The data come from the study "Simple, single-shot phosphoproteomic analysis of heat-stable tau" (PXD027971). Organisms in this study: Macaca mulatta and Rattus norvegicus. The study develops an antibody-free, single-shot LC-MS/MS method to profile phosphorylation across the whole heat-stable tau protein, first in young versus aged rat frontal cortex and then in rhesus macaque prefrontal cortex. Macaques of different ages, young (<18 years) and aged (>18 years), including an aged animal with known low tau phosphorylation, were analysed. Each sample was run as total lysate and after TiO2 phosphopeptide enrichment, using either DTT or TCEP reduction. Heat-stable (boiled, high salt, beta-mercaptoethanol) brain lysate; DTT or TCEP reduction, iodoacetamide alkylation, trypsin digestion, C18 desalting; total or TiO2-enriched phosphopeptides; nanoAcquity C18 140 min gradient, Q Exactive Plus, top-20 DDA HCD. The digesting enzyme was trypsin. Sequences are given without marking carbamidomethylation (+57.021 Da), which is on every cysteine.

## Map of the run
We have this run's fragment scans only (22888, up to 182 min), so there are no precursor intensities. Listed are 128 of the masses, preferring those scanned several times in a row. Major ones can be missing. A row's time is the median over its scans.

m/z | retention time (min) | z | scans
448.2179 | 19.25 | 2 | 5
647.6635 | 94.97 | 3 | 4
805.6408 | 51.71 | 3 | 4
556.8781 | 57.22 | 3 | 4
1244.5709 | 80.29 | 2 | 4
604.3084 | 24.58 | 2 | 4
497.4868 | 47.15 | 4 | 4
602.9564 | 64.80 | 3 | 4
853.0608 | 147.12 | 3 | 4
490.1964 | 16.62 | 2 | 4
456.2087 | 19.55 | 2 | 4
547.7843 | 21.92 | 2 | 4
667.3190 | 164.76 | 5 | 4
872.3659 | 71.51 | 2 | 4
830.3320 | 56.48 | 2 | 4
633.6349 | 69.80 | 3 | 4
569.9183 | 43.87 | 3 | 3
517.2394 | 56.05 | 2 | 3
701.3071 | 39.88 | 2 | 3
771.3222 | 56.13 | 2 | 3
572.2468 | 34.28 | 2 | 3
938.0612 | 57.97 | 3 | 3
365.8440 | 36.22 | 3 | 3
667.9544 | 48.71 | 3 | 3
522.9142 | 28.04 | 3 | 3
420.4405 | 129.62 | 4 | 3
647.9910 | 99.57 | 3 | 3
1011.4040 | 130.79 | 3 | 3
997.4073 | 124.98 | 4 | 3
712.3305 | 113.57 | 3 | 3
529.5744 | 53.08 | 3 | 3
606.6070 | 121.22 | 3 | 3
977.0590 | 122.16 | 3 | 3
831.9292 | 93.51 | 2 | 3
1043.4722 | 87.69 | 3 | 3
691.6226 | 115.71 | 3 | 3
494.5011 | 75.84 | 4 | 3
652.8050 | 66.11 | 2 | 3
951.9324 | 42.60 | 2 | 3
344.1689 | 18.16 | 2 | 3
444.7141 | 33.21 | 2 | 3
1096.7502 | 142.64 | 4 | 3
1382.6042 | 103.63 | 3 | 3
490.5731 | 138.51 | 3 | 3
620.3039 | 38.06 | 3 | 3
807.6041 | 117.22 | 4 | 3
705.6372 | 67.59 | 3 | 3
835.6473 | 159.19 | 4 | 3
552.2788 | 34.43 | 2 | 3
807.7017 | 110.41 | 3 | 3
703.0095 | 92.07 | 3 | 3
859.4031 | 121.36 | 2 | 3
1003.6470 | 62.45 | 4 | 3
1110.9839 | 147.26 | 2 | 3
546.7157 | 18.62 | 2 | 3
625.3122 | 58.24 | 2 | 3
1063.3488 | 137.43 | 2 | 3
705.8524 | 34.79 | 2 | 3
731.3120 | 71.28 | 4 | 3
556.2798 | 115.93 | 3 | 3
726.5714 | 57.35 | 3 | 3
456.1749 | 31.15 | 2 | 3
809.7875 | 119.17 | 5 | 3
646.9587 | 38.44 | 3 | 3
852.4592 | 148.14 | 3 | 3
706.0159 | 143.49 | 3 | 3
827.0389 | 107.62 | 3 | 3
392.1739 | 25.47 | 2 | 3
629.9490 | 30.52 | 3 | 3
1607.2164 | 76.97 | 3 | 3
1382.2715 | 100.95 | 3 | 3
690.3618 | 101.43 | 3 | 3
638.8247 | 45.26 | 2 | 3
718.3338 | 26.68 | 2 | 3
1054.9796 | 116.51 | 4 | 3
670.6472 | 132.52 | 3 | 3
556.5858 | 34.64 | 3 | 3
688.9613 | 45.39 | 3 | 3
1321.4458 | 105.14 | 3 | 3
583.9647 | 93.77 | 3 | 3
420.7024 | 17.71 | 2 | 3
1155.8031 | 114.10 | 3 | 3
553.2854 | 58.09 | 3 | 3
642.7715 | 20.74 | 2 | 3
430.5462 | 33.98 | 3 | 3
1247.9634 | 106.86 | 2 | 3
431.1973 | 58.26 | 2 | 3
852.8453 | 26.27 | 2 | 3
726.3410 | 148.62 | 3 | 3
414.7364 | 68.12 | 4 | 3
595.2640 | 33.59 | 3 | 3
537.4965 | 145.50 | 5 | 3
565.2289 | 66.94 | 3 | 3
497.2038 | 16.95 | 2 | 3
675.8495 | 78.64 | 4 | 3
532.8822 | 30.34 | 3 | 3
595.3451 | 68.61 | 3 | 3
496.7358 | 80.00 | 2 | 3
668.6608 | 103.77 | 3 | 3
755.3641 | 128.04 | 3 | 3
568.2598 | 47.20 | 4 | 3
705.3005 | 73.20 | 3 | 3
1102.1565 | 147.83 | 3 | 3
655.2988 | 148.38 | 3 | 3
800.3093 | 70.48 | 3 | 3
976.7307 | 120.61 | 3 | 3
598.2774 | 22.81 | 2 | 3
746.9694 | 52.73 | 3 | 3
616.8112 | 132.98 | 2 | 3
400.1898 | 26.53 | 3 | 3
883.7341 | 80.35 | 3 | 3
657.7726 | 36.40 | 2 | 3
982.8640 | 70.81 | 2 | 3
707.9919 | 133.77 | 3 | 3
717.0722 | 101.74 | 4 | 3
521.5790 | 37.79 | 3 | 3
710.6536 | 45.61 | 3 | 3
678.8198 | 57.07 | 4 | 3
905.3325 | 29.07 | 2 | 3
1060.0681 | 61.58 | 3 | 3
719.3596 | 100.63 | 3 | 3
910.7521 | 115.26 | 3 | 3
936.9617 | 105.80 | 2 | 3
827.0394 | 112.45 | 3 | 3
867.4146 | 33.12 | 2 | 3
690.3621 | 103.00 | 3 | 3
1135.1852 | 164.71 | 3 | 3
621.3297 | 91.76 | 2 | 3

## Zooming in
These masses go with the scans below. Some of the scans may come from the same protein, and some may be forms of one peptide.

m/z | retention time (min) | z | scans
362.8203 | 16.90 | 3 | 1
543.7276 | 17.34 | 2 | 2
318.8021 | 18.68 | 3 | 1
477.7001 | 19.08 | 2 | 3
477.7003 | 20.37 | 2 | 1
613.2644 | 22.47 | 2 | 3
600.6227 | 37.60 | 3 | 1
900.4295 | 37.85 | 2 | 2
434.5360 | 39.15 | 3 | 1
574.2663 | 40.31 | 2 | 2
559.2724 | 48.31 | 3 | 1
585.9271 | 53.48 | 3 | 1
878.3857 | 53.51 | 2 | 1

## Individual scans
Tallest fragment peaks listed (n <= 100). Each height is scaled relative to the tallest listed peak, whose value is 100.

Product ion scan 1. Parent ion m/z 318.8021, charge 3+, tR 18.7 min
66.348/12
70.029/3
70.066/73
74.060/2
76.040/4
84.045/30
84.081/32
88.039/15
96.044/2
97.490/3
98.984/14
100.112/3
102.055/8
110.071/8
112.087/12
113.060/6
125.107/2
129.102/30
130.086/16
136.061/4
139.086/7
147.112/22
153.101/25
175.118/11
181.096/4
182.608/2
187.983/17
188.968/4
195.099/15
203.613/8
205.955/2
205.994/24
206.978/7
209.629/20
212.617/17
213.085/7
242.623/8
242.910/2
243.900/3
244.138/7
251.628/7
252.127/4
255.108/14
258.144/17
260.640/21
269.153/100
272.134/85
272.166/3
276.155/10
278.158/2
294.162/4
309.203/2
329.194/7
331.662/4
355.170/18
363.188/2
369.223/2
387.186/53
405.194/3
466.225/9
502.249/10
Fragment ions: y1 (147.112), y1++ (74.060), y2 (276.155), y3 (405.194), y4 (502.249), y4++ (251.628), b2 (272.134), y1-H2O (129.102), y1-NH3 (130.086), y2-H2O (258.144), y3-H2O (387.186), y4-H2O++ (242.623), b2-NH3 (255.108), b3-H3PO4 (355.170), a1 (88.039), a2 (244.138), immonium P (70.066), immonium E-H2O (84.045), immonium K-NH3 (84.081), immonium E (102.055), immonium R-NH3 (112.087)
Sequence: DRT(+79.97)PEEK
Estimated confidence: very high, 99%
Alternative assignments: nothing close
From: Microtubule-associated protein 1A (Map1a, P34926, Rattus norvegicus)

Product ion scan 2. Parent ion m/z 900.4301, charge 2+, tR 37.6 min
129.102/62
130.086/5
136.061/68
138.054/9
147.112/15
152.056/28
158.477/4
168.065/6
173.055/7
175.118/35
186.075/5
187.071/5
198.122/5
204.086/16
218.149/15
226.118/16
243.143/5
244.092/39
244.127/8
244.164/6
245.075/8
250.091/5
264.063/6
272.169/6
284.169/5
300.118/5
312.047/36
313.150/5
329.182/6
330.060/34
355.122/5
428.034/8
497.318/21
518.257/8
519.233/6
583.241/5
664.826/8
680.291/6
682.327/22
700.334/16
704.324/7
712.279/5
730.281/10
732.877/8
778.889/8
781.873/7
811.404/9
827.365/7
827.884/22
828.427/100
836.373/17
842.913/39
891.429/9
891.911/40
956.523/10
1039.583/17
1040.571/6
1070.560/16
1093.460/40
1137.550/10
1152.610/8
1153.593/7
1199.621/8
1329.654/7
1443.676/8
Fragment ions: y1 (147.112), y4 (518.257), y7 (828.427), y8 (956.523), y9 (1070.560), y10 (1199.621), y11++ (664.826), y12 (1443.676), y13++ (778.889), y15++ (842.913), b2 (173.055), b3 (244.092), b7 (730.281), b15++ (827.365), y1-H2O (129.102), y1-NH3 (130.086), y2-H2O (244.127), y7-NH3 (811.404), b6-H2O (583.241), b7-H2O (712.279), precursor-H2O++ (891.429), precursor-NH3++ (891.911), internal-PGRQQD (682.327)
Sequence: DGALDEENKPGRQQDK
Estimated confidence: very high, 99%
Alternative assignments: nothing close
From: Microtubule-associated protein 1A (Map1a, P34926, Rattus norvegicus)

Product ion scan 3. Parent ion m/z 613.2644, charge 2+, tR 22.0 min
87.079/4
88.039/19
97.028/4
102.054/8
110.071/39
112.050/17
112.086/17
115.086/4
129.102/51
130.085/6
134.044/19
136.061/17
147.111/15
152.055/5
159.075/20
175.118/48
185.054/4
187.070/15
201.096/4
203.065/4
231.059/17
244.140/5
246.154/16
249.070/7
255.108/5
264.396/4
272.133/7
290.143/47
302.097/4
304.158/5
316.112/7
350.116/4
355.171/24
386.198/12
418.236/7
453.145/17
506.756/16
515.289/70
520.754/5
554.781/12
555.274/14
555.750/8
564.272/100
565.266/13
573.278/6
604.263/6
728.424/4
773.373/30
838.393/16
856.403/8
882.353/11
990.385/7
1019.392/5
Against scan 1, the neutral mass is about 271.13 Da heavier. The peaks in common include scan 1's b2. Shifted by that mass: that scan's y1 to 418.236 (y3 here), y4 to 773.373 (y6 here).
Fragment ions: y1 (175.118), y2 (290.143), y3 (418.236), y6 (773.373), y8++ (555.750), b2 (272.133), b3 (453.145), y7-H3PO4 (856.403), y8-H3PO4++ (506.756), b2-NH3 (255.108), b3-H3PO4 (355.171), b7-H3PO4 (838.393), a1 (88.039), a2 (244.140), precursor-H3PO4++ (564.272), immonium E (102.054), immonium R-NH3 (112.086)
Sequence: DRT(+79.97)PEEKDR
Estimated confidence: very high, 99%
Alternative assignments: nothing close
From: Microtubule-associated protein 1A (Map1a, P34926, Rattus norvegicus)

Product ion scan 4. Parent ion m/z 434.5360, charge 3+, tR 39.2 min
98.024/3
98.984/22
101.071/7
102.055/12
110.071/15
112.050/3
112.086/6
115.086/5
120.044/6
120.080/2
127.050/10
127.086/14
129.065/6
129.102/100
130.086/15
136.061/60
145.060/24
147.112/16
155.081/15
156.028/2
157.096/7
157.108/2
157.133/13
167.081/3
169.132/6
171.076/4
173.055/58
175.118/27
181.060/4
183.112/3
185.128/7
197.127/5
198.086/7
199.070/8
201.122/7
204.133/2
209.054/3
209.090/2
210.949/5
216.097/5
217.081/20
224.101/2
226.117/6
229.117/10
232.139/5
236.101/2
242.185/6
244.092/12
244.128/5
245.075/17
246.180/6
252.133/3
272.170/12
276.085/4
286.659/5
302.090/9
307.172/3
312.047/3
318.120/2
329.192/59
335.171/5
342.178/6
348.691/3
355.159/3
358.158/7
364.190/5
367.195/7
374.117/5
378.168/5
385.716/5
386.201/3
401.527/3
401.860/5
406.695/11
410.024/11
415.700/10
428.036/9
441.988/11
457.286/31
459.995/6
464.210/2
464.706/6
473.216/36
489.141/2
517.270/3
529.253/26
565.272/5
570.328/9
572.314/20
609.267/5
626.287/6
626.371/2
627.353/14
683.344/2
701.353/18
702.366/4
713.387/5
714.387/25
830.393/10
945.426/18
Against scan 2, this peptide measures about 498.26 Da lighter. Shared peaks include that scan's b2 and b3. Shifted by that mass, divided by the ion's charge: scan 2's y9 to 572.314 (y5 here), y10 to 701.353 (y6 here), y11++ to 415.700 (y7++ here), y12 to 945.426 (y8 here).
Fragment ions: y1 (175.118), y2 (232.139), y3 (329.192), y4 (457.286), y5 (572.314), y5++ (286.659), y6 (701.353), y7 (830.393), y7++ (415.700), y8 (945.426), y8++ (473.216), y10++ (565.272), b2 (173.055), b3 (244.092), y1-H2O (157.108), y6-H2O (683.344), y6-H2O++ (342.178), y7-H2O++ (406.695), y8-H2O++ (464.210), y8-NH3++ (464.706), a2 (145.060), a3 (216.097), internal-LDE (358.158), internal-DEE (374.117), internal-DEEN(+0.98) (489.141), immonium E (102.055), immonium R-NH3 (112.086)
Sequence: DGALDEEN(+0.98)KPGR
Estimated confidence: very high, 99%
Alternative assignments: nothing close
From: Microtubule-associated protein 1A (Map1a, P34926, Rattus norvegicus)

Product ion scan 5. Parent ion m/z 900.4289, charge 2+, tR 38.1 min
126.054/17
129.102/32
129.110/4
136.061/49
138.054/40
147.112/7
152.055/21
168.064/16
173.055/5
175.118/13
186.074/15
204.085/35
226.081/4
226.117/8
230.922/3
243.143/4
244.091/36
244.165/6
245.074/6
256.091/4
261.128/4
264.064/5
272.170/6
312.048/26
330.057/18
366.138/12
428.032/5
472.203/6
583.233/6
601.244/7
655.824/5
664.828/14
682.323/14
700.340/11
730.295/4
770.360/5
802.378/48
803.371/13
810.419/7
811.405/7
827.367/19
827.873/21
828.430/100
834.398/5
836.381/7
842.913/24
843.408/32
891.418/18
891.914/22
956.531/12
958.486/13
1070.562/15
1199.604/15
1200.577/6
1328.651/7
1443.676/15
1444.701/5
The same precursor as scan 2. Shared peaks include scan 2's y1, y7, y8, y9, y10, y11++, y12 and y15++.
Fragment ions: y1 (147.112), y7 (828.430), y8 (956.531), y9 (1070.562), y10 (1199.604), y11 (1328.651), y11++ (664.828), y12 (1443.676), y15++ (842.913), b2 (173.055), b3 (244.091), b5 (472.203), b6 (601.244), b7 (730.295), b15++ (827.367), y1-H2O (129.102), y7-H2O (810.419), y7-NH3 (811.405), y11-H2O++ (655.824), y13-NH3++ (770.360), y15-NH3++ (834.398), b3-H2O (226.081), b6-H2O (583.233), precursor-H2O++ (891.418), precursor-NH3++ (891.914), internal-NK (243.143), internal-DE (245.074), internal-PGRQQD (682.323), b15++ isotope (827.873), y15++ isotope (843.408)
Sequence: DGALDEENKPGRQQDK
Estimated confidence: very high, 99%
Alternative assignments: nothing close
From: Microtubule-associated protein 1A (Map1a, P34926, Rattus norvegicus)

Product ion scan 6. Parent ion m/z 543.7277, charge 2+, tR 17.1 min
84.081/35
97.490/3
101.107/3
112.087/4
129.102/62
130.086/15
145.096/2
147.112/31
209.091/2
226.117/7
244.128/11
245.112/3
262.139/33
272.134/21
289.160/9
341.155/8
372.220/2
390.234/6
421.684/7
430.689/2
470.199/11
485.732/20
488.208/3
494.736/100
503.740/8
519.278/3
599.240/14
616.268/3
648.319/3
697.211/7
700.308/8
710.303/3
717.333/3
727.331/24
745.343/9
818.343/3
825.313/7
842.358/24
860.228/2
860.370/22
Fragment ions: y1 (147.112), y2 (262.139), y3 (390.234), y4 (519.278), y5 (648.319), b2 (272.134), b5 (697.211), b6 (825.313), y1-H2O (129.102), y1-NH3 (130.086), y2-H2O (244.128), y2-NH3 (245.112), y3-H2O (372.220), y6-H3PO4 (717.333), b3-H3PO4 (341.155), b4-H3PO4 (470.199), b5-H3PO4 (599.240), b6-H3PO4 (727.331), b7-H3PO4 (842.358), b7-H3PO4++ (421.684), precursor-H3PO4++ (494.736), immonium K-NH3 (84.081), immonium K (101.107), immonium R-NH3 (112.087)
Sequence: RDS(+79.97)EEKDK
Estimated confidence: very high, 99%
Alternative assignments: nothing close
From: Microtubule-associated protein 1A (Map1a, P34926, Rattus norvegicus)

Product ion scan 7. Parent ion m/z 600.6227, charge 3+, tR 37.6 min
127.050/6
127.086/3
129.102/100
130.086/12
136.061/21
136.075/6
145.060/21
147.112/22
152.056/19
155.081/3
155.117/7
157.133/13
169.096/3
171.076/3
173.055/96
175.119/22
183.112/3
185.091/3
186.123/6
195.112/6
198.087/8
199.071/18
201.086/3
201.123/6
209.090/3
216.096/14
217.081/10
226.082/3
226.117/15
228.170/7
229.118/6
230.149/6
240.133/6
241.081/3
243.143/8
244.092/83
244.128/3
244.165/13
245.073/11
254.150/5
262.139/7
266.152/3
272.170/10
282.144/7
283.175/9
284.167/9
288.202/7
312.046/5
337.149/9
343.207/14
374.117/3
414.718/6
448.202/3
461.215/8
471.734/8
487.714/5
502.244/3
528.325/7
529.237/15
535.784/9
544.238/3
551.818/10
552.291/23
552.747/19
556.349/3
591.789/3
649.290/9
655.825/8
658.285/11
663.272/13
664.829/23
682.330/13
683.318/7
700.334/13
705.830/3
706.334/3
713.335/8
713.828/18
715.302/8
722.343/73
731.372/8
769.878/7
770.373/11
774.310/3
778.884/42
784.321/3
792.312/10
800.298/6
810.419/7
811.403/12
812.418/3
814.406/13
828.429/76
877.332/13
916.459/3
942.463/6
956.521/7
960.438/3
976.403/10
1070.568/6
The same neutral mass as scan 2, at another charge and at about the same time. Shared peaks include that scan's b2, b3, y1, y7, y8, y9, y11++ and y13++.
Fragment ions: y1 (147.112), y2 (262.139), y6 (731.372), y7 (828.429), y7++ (414.718), y8 (956.521), y9 (1070.568), y9++ (535.784), y11++ (664.829), y12++ (722.343), y13++ (778.884), y14++ (814.406), b2 (173.055), b3 (244.092), b13++ (705.830), y1-H2O (129.102), y1-NH3 (130.086), y2-H2O (244.128), y7-H2O (810.419), y7-NH3 (811.403), y10-NH3++ (591.789), y11-H2O++ (655.825), y12-H2O++ (713.335), y12-NH3++ (713.828), y13-NH3++ (770.373), b3-H2O (226.082), a2 (145.060), a3 (216.096), internal-PG-CO (127.086), internal-PG (155.081), internal-LD-CO (201.123), internal-LD (229.118), internal-NK (243.143), internal-KPG (283.175), internal-DEE (374.117), b13++ isotope (706.334)
Sequence: DGALDEENKPGRQQDK
Estimated confidence: very high, 99%
Alternative assignments: nothing close
From: Microtubule-associated protein 1A (Map1a, P34926, Rattus norvegicus)

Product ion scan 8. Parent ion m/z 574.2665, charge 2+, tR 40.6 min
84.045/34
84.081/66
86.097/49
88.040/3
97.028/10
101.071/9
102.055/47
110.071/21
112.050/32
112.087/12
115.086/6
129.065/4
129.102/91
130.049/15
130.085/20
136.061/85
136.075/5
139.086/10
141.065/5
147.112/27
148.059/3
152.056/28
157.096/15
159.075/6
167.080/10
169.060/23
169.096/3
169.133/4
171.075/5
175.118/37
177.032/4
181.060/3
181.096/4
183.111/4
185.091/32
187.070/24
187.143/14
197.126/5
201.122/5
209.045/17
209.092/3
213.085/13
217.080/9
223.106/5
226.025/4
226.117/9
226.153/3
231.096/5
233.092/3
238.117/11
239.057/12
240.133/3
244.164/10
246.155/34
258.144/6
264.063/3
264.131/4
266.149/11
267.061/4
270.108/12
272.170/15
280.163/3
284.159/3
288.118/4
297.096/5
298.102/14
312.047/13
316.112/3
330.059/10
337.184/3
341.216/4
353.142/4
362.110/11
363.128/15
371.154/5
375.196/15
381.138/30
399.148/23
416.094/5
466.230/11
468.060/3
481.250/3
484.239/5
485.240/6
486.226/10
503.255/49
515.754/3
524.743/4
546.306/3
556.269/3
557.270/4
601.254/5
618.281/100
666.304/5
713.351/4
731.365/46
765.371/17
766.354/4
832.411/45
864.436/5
Fragment ions: y1 (175.118), y2 (246.155), y3 (375.196), y4 (503.255), y5 (618.281), y6 (731.365), y7 (832.411), b2 (187.070), b3 (316.112), y4-H2O (485.240), y4-NH3 (486.226), y5-NH3 (601.254), y6-H2O (713.351), b2-H2O (169.060), b3-H2O (298.102), b4-H2O (399.148), a1 (102.055), a2 (159.075), a3 (288.118), immonium E-H2O (84.045), immonium L/I (86.097), immonium D (88.040), immonium Q (101.071), immonium R-NH3 (112.087)
Sequence: EGETLDQEAR
Estimated confidence: very high, 99%
Alternative assignments: nothing close
From: Microtubule-associated protein 1A (Map1a, P34926, Rattus norvegicus)

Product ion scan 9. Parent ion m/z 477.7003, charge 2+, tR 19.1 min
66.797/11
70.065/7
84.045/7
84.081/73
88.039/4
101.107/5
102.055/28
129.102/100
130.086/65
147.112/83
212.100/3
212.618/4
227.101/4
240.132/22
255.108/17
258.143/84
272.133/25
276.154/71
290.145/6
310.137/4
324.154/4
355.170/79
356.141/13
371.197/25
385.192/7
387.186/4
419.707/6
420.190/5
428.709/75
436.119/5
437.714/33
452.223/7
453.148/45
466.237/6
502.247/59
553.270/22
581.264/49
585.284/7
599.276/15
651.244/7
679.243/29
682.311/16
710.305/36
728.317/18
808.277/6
The same neutral mass as scan 1, in a different charge state and at about the same time. Shared peaks include scan 1's b2, y1, y2 and y4.
Fragment ions: y1 (147.112), y2 (276.154), y4 (502.247), b2 (272.133), b3 (453.148), b5 (679.243), b6 (808.277), y1-H2O (129.102), y1-NH3 (130.086), y2-H2O (258.143), y3-H2O (387.186), y5-H3PO4 (585.284), y6-H3PO4++ (371.197), b2-NH3 (255.108), b3-H3PO4 (355.170), b3-NH3 (436.119), b4-H3PO4 (452.223), b5-H3PO4 (581.264), b6-H3PO4 (710.305), a1 (88.039), a5 (651.244), precursor-H3PO4++ (428.709), internal-PE (227.101), internal-PEE (356.141), immonium P (70.065), immonium E-H2O (84.045), immonium K-NH3 (84.081), immonium K (101.107), immonium E (102.055)
Sequence: DRT(+79.97)PEEK
Estimated confidence: very high, 99%
Alternative assignments: nothing close
From: Microtubule-associated protein 1A (Map1a, P34926, Rattus norvegicus)

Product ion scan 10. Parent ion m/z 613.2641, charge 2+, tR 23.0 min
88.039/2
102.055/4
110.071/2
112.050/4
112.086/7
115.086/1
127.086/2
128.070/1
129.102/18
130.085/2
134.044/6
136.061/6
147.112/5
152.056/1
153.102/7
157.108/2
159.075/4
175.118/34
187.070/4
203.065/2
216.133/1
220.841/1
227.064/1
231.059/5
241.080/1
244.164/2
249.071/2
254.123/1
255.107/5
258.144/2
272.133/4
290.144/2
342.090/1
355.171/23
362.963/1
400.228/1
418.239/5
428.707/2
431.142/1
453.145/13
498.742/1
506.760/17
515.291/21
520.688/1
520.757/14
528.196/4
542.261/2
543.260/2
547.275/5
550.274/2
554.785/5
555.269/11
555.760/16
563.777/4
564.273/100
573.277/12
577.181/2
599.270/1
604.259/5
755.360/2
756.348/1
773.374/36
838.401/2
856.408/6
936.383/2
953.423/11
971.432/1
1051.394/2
The same precursor as scan 3. The peaks in common include scan 3's b2, b3, y1, y2, y3 and y6.
Fragment ions: y1 (175.118), y2 (290.144), y3 (418.239), y4 (547.275), y6 (773.374), b2 (272.133), b3 (453.145), b7 (936.383), b8 (1051.394), y1-H2O (157.108), y3-H2O (400.228), y6-H2O (755.360), y6-NH3 (756.348), y7-H3PO4 (856.408), y7-H3PO4++ (428.707), y8-H3PO4++ (506.760), b2-H2O (254.123), b2-NH3 (255.107), b3-H3PO4 (355.171), b7-H3PO4 (838.401), b8-H3PO4 (953.423), a1 (88.039), precursor-H3PO4++ (564.273), precursor-H2O++ (604.259), internal-EK (258.144), immonium E (102.055), immonium R-NH3 (112.086)
Sequence: DRT(+79.97)PEEKDR
Estimated confidence: very high, 99%
Alternative assignments: nothing close
From: Microtubule-associated protein 1A (Map1a, P34926, Rattus norvegicus)

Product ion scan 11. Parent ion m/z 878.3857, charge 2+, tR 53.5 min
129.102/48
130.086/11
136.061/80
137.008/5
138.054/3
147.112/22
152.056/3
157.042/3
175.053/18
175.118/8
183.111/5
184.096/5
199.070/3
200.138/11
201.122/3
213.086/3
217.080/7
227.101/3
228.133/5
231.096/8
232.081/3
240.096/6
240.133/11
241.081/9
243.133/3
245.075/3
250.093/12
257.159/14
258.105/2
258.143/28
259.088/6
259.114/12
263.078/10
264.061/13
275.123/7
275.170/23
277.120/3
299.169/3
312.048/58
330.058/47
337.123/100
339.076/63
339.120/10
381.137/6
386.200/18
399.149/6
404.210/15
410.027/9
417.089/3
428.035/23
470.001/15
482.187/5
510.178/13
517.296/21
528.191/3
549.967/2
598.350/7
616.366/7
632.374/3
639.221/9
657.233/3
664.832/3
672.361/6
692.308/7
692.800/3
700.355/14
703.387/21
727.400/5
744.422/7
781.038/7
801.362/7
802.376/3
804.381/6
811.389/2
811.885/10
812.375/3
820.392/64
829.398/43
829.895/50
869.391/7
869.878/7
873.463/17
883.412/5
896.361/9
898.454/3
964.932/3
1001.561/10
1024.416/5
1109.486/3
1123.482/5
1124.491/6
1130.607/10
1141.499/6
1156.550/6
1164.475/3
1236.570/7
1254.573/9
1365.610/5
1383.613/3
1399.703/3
Fragment ions: y1 (147.112), y2 (275.170), y3 (404.210), y4 (517.296), y5 (616.366), y6 (744.422), y7 (873.463), y8 (1001.561), y9 (1130.607), b2 (259.088), y1-H2O (129.102), y1-NH3 (130.086), y2-H2O (257.159), y2-NH3 (258.143), y3-H2O (386.200), y5-H2O (598.350), y6-NH3 (727.400), y11-H3PO4++ (664.832), y12-H3PO4 (1399.703), y12-H3PO4++ (700.355), b2-H2O (241.081), b4-H3PO4 (399.149), b5-H3PO4 (528.191), b6-H3PO4 (657.233), b10-H3PO4 (1141.499), b11-H3PO4 (1254.573), b12-H3PO4 (1383.613), b12-H3PO4++ (692.308), a2 (231.096), precursor-H3PO4++ (829.398), precursor-H2O++ (869.391), precursor-NH3++ (869.878), precursor-H3PO4++ isotope (829.895)
Sequence: EEAS(+79.97)EEKEQVLEQK
Estimated confidence: very high, 99%
Alternative assignments: nothing close
From: Microtubule-associated protein 1A (Map1a, P34926, Rattus norvegicus)

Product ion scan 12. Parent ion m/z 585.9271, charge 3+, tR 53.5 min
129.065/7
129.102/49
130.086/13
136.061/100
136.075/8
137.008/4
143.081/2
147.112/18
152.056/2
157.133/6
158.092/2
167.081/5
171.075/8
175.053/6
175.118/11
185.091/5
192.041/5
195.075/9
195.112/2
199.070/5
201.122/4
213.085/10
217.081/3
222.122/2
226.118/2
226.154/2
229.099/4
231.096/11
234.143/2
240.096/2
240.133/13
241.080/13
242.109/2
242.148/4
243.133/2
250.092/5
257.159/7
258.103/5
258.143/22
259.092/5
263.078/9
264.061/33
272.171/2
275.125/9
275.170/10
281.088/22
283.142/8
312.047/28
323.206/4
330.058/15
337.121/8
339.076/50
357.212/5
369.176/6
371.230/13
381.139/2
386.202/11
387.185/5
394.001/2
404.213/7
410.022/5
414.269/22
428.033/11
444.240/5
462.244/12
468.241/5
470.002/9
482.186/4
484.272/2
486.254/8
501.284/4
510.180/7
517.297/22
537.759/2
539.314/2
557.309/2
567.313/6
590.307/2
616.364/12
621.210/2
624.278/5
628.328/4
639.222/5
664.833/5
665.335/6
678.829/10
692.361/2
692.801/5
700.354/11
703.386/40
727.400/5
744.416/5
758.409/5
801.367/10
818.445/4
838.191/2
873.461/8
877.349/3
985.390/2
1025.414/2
Same neutral mass as scan 11, at another charge and at about the same time. Shared peaks include scan 11's b2, y1, y2, y3, y4, y5, y6 and y7.
Fragment ions: y1 (147.112), y2 (275.170), y3 (404.213), y4 (517.297), y5 (616.364), y6 (744.416), y7 (873.461), y8++ (501.284), b2 (259.092), y1-H2O (129.102), y1-NH3 (130.086), y2-H2O (257.159), y2-NH3 (258.143), y3-H2O (386.202), y3-NH3 (387.185), y6-NH3 (727.400), y11-H3PO4++ (664.833), y12-H3PO4++ (700.354), b2-H2O (241.080), a2 (231.096), y11-H3PO4++ isotope (665.335)
Sequence: EEAS(+79.97)EEKEQVLEQK
Estimated confidence: very high, 99%
Alternative assignments: nothing close
From: Microtubule-associated protein 1A (Map1a, P34926, Rattus norvegicus)

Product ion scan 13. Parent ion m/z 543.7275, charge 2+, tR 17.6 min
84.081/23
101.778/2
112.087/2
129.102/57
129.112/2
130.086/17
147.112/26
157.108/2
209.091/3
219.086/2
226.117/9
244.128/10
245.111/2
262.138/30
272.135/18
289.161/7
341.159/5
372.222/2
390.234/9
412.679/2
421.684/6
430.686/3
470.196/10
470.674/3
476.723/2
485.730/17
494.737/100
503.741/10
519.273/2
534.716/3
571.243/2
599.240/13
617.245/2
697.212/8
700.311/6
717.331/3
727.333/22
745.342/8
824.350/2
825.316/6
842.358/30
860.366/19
Same precursor as scan 6. The peaks in common include that scan's b2, b5, b6, y1, y2, y3 and y4.
Fragment ions: y1 (147.112), y2 (262.138), y3 (390.234), y4 (519.273), b2 (272.135), b5 (697.212), b6 (825.316), b7++ (470.674), y1-H2O (129.102), y1-NH3 (130.086), y2-H2O (244.128), y2-NH3 (245.111), y3-H2O (372.222), y6-H3PO4 (717.331), b3-H3PO4 (341.159), b4-H3PO4 (470.196), b5-H3PO4 (599.240), b6-H3PO4 (727.333), b7-H3PO4 (842.358), b7-H3PO4++ (421.684), a1 (129.112), precursor-H3PO4++ (494.737), precursor-H2O++ (534.716), immonium K-NH3 (84.081), immonium R-NH3 (112.087)
Sequence: RDS(+79.97)EEKDK
Estimated confidence: very high, 99%
Alternative assignments: nothing close
From: Microtubule-associated protein 1A (Map1a, P34926, Rattus norvegicus)

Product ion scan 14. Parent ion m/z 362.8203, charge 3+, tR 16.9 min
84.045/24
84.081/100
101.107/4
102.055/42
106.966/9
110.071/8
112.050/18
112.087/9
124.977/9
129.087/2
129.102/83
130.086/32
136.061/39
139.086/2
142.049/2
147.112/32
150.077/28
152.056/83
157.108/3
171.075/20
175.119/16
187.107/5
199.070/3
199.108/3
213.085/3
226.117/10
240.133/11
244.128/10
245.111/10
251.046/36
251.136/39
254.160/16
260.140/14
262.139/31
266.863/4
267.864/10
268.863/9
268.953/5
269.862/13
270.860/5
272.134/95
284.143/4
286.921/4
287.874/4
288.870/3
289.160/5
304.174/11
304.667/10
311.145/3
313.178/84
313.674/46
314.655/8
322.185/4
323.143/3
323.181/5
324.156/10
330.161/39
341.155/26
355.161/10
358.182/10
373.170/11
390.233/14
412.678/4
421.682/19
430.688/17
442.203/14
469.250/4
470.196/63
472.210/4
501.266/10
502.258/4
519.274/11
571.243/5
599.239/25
The same neutral mass as scan 13, at another charge. Shared peaks include that scan's b2, y1, y2, y3 and y4.
Fragment ions: y1 (147.112), y2 (262.139), y3 (390.233), y4 (519.274), y4++ (260.140), b2 (272.134), y1-H2O (129.102), y1-NH3 (130.086), y2-H2O (244.128), y2-NH3 (245.111), y3-NH3++ (187.107), y4-H2O (501.266), y4-H2O++ (251.136), b3-H3PO4 (341.155), b4-H3PO4 (470.196), b5-H3PO4 (599.239), b7-H3PO4++ (421.682), precursor-H3PO4+++ (330.161), internal-EKD-H2O (355.161), internal-EKD (373.170), immonium E-H2O (84.045), immonium K-NH3 (84.081), immonium K (101.107), immonium E (102.055), immonium R-NH3 (112.087)
Sequence: RDS(+79.97)EEKDK
Estimated confidence: very high, 99%
Alternative assignments: nothing close
From: Microtubule-associated protein 1A (Map1a, P34926, Rattus norvegicus)

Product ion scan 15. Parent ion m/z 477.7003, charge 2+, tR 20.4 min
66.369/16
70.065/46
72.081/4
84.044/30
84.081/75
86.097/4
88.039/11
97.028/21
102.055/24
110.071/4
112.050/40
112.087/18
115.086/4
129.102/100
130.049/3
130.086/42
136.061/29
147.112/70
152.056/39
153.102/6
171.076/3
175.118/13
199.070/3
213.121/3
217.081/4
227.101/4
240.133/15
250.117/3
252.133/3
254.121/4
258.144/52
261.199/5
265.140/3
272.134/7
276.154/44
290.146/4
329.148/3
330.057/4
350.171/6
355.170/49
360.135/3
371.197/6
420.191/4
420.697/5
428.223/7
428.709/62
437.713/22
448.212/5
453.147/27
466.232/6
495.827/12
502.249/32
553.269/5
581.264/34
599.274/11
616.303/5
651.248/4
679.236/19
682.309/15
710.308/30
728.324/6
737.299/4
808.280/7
The same precursor as scan 9. The peaks in common include that scan's b2, b3, b5, b6, y1, y2 and y4.
Fragment ions: y1 (147.112), y2 (276.154), y4 (502.249), b2 (272.134), b3 (453.147), b5 (679.236), b6 (808.280), y1-H2O (129.102), y1-NH3 (130.086), y2-H2O (258.144), y6-H3PO4++ (371.197), b2-H2O (254.121), b3-H3PO4 (355.170), b5-H3PO4 (581.264), b6-H3PO4 (710.308), a1 (88.039), a5 (651.248), precursor-H3PO4++ (428.709), internal-PE (227.101), immonium P (70.065), immonium E-H2O (84.044), immonium K-NH3 (84.081), immonium E (102.055), immonium R-NH3 (112.087)
Sequence: DRT(+79.97)PEEK
Estimated confidence: very high, 98%
Alternative assignments: nothing close
From: Microtubule-associated protein 1A (Map1a, P34926, Rattus norvegicus)

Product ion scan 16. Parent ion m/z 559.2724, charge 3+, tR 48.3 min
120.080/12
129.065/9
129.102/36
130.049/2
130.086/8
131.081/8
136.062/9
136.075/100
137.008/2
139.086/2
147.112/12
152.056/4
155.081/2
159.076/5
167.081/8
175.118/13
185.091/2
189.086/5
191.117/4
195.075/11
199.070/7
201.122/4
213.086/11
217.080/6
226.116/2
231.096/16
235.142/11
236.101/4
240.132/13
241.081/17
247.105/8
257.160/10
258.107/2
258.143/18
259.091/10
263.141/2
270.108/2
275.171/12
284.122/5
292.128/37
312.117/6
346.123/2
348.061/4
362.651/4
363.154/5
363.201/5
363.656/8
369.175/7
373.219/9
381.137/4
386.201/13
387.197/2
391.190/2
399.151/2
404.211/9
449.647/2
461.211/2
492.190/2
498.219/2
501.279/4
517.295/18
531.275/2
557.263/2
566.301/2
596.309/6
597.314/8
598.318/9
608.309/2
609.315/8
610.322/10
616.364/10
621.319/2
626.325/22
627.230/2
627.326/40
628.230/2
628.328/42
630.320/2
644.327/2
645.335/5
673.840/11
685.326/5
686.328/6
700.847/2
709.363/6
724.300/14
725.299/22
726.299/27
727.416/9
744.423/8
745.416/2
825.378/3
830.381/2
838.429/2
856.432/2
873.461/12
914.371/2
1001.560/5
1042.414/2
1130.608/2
Compared with scan 11, the neutral mass is about 79.96 Da lighter. Recurring here: scan 11's y2, y3, y4, y5, y6, y7, y8 and y9.
Fragment ions: y1 (147.112), y2 (275.171), y3 (404.211), y4 (517.295), y5 (616.364), y6 (744.423), y7 (873.461), y8 (1001.560), y8++ (501.279), y9 (1130.608), y10++ (630.320), y11++ (673.840), y12++ (709.363), b2 (259.091), y1-H2O (129.102), y1-NH3 (130.086), y2-H2O (257.160), y2-NH3 (258.143), y3-H2O (386.201), y7-NH3 (856.432), y10-H2O++ (621.319), y12-NH3++ (700.847), b2-H2O (241.081), b3-H2O (312.117), b4-H2O (399.151), b8-H2O (914.371), b9-H2O (1042.414), a2 (231.096), internal-SEE (346.123)
Sequence: EEASEEKEQVLEQK
Estimated confidence: very high, 99%
Alternative assignments: nothing close
From: Microtubule-associated protein 1A (Map1a, P34926, Rattus norvegicus)

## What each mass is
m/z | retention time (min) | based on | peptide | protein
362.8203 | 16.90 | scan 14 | RDS(+79.97)EEKDK | Map1a
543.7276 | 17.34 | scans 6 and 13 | RDS(+79.97)EEKDK | Map1a
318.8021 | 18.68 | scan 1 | DRT(+79.97)PEEK | Map1a
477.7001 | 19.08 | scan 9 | DRT(+79.97)PEEK | Map1a
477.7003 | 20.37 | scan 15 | DRT(+79.97)PEEK | Map1a
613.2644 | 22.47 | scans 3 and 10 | DRT(+79.97)PEEKDR | Map1a
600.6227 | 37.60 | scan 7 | DGALDEENKPGRQQDK | Map1a
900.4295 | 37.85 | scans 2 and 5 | DGALDEENKPGRQQDK | Map1a
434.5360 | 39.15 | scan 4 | DGALDEEN(+0.98)KPGR | Map1a
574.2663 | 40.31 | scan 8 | EGETLDQEAR | Map1a
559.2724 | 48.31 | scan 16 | EEASEEKEQVLEQK | Map1a
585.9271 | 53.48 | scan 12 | EEAS(+79.97)EEKEQVLEQK | Map1a
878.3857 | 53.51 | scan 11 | EEAS(+79.97)EEKEQVLEQK | Map1a

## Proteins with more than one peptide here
- Scans 1, 2, 3, 4, 5, 6, 7, 8, 9, 10, 11, 12, 13, 14, 15 and 16: 7 peptides of Microtubule-associated protein 1A (Map1a, P34926, Rattus norvegicus). These scans cover residues 1359-1374, 1445-1452, 1458-1466, 1501-1514 and 1521-1530 of its 2774 residues.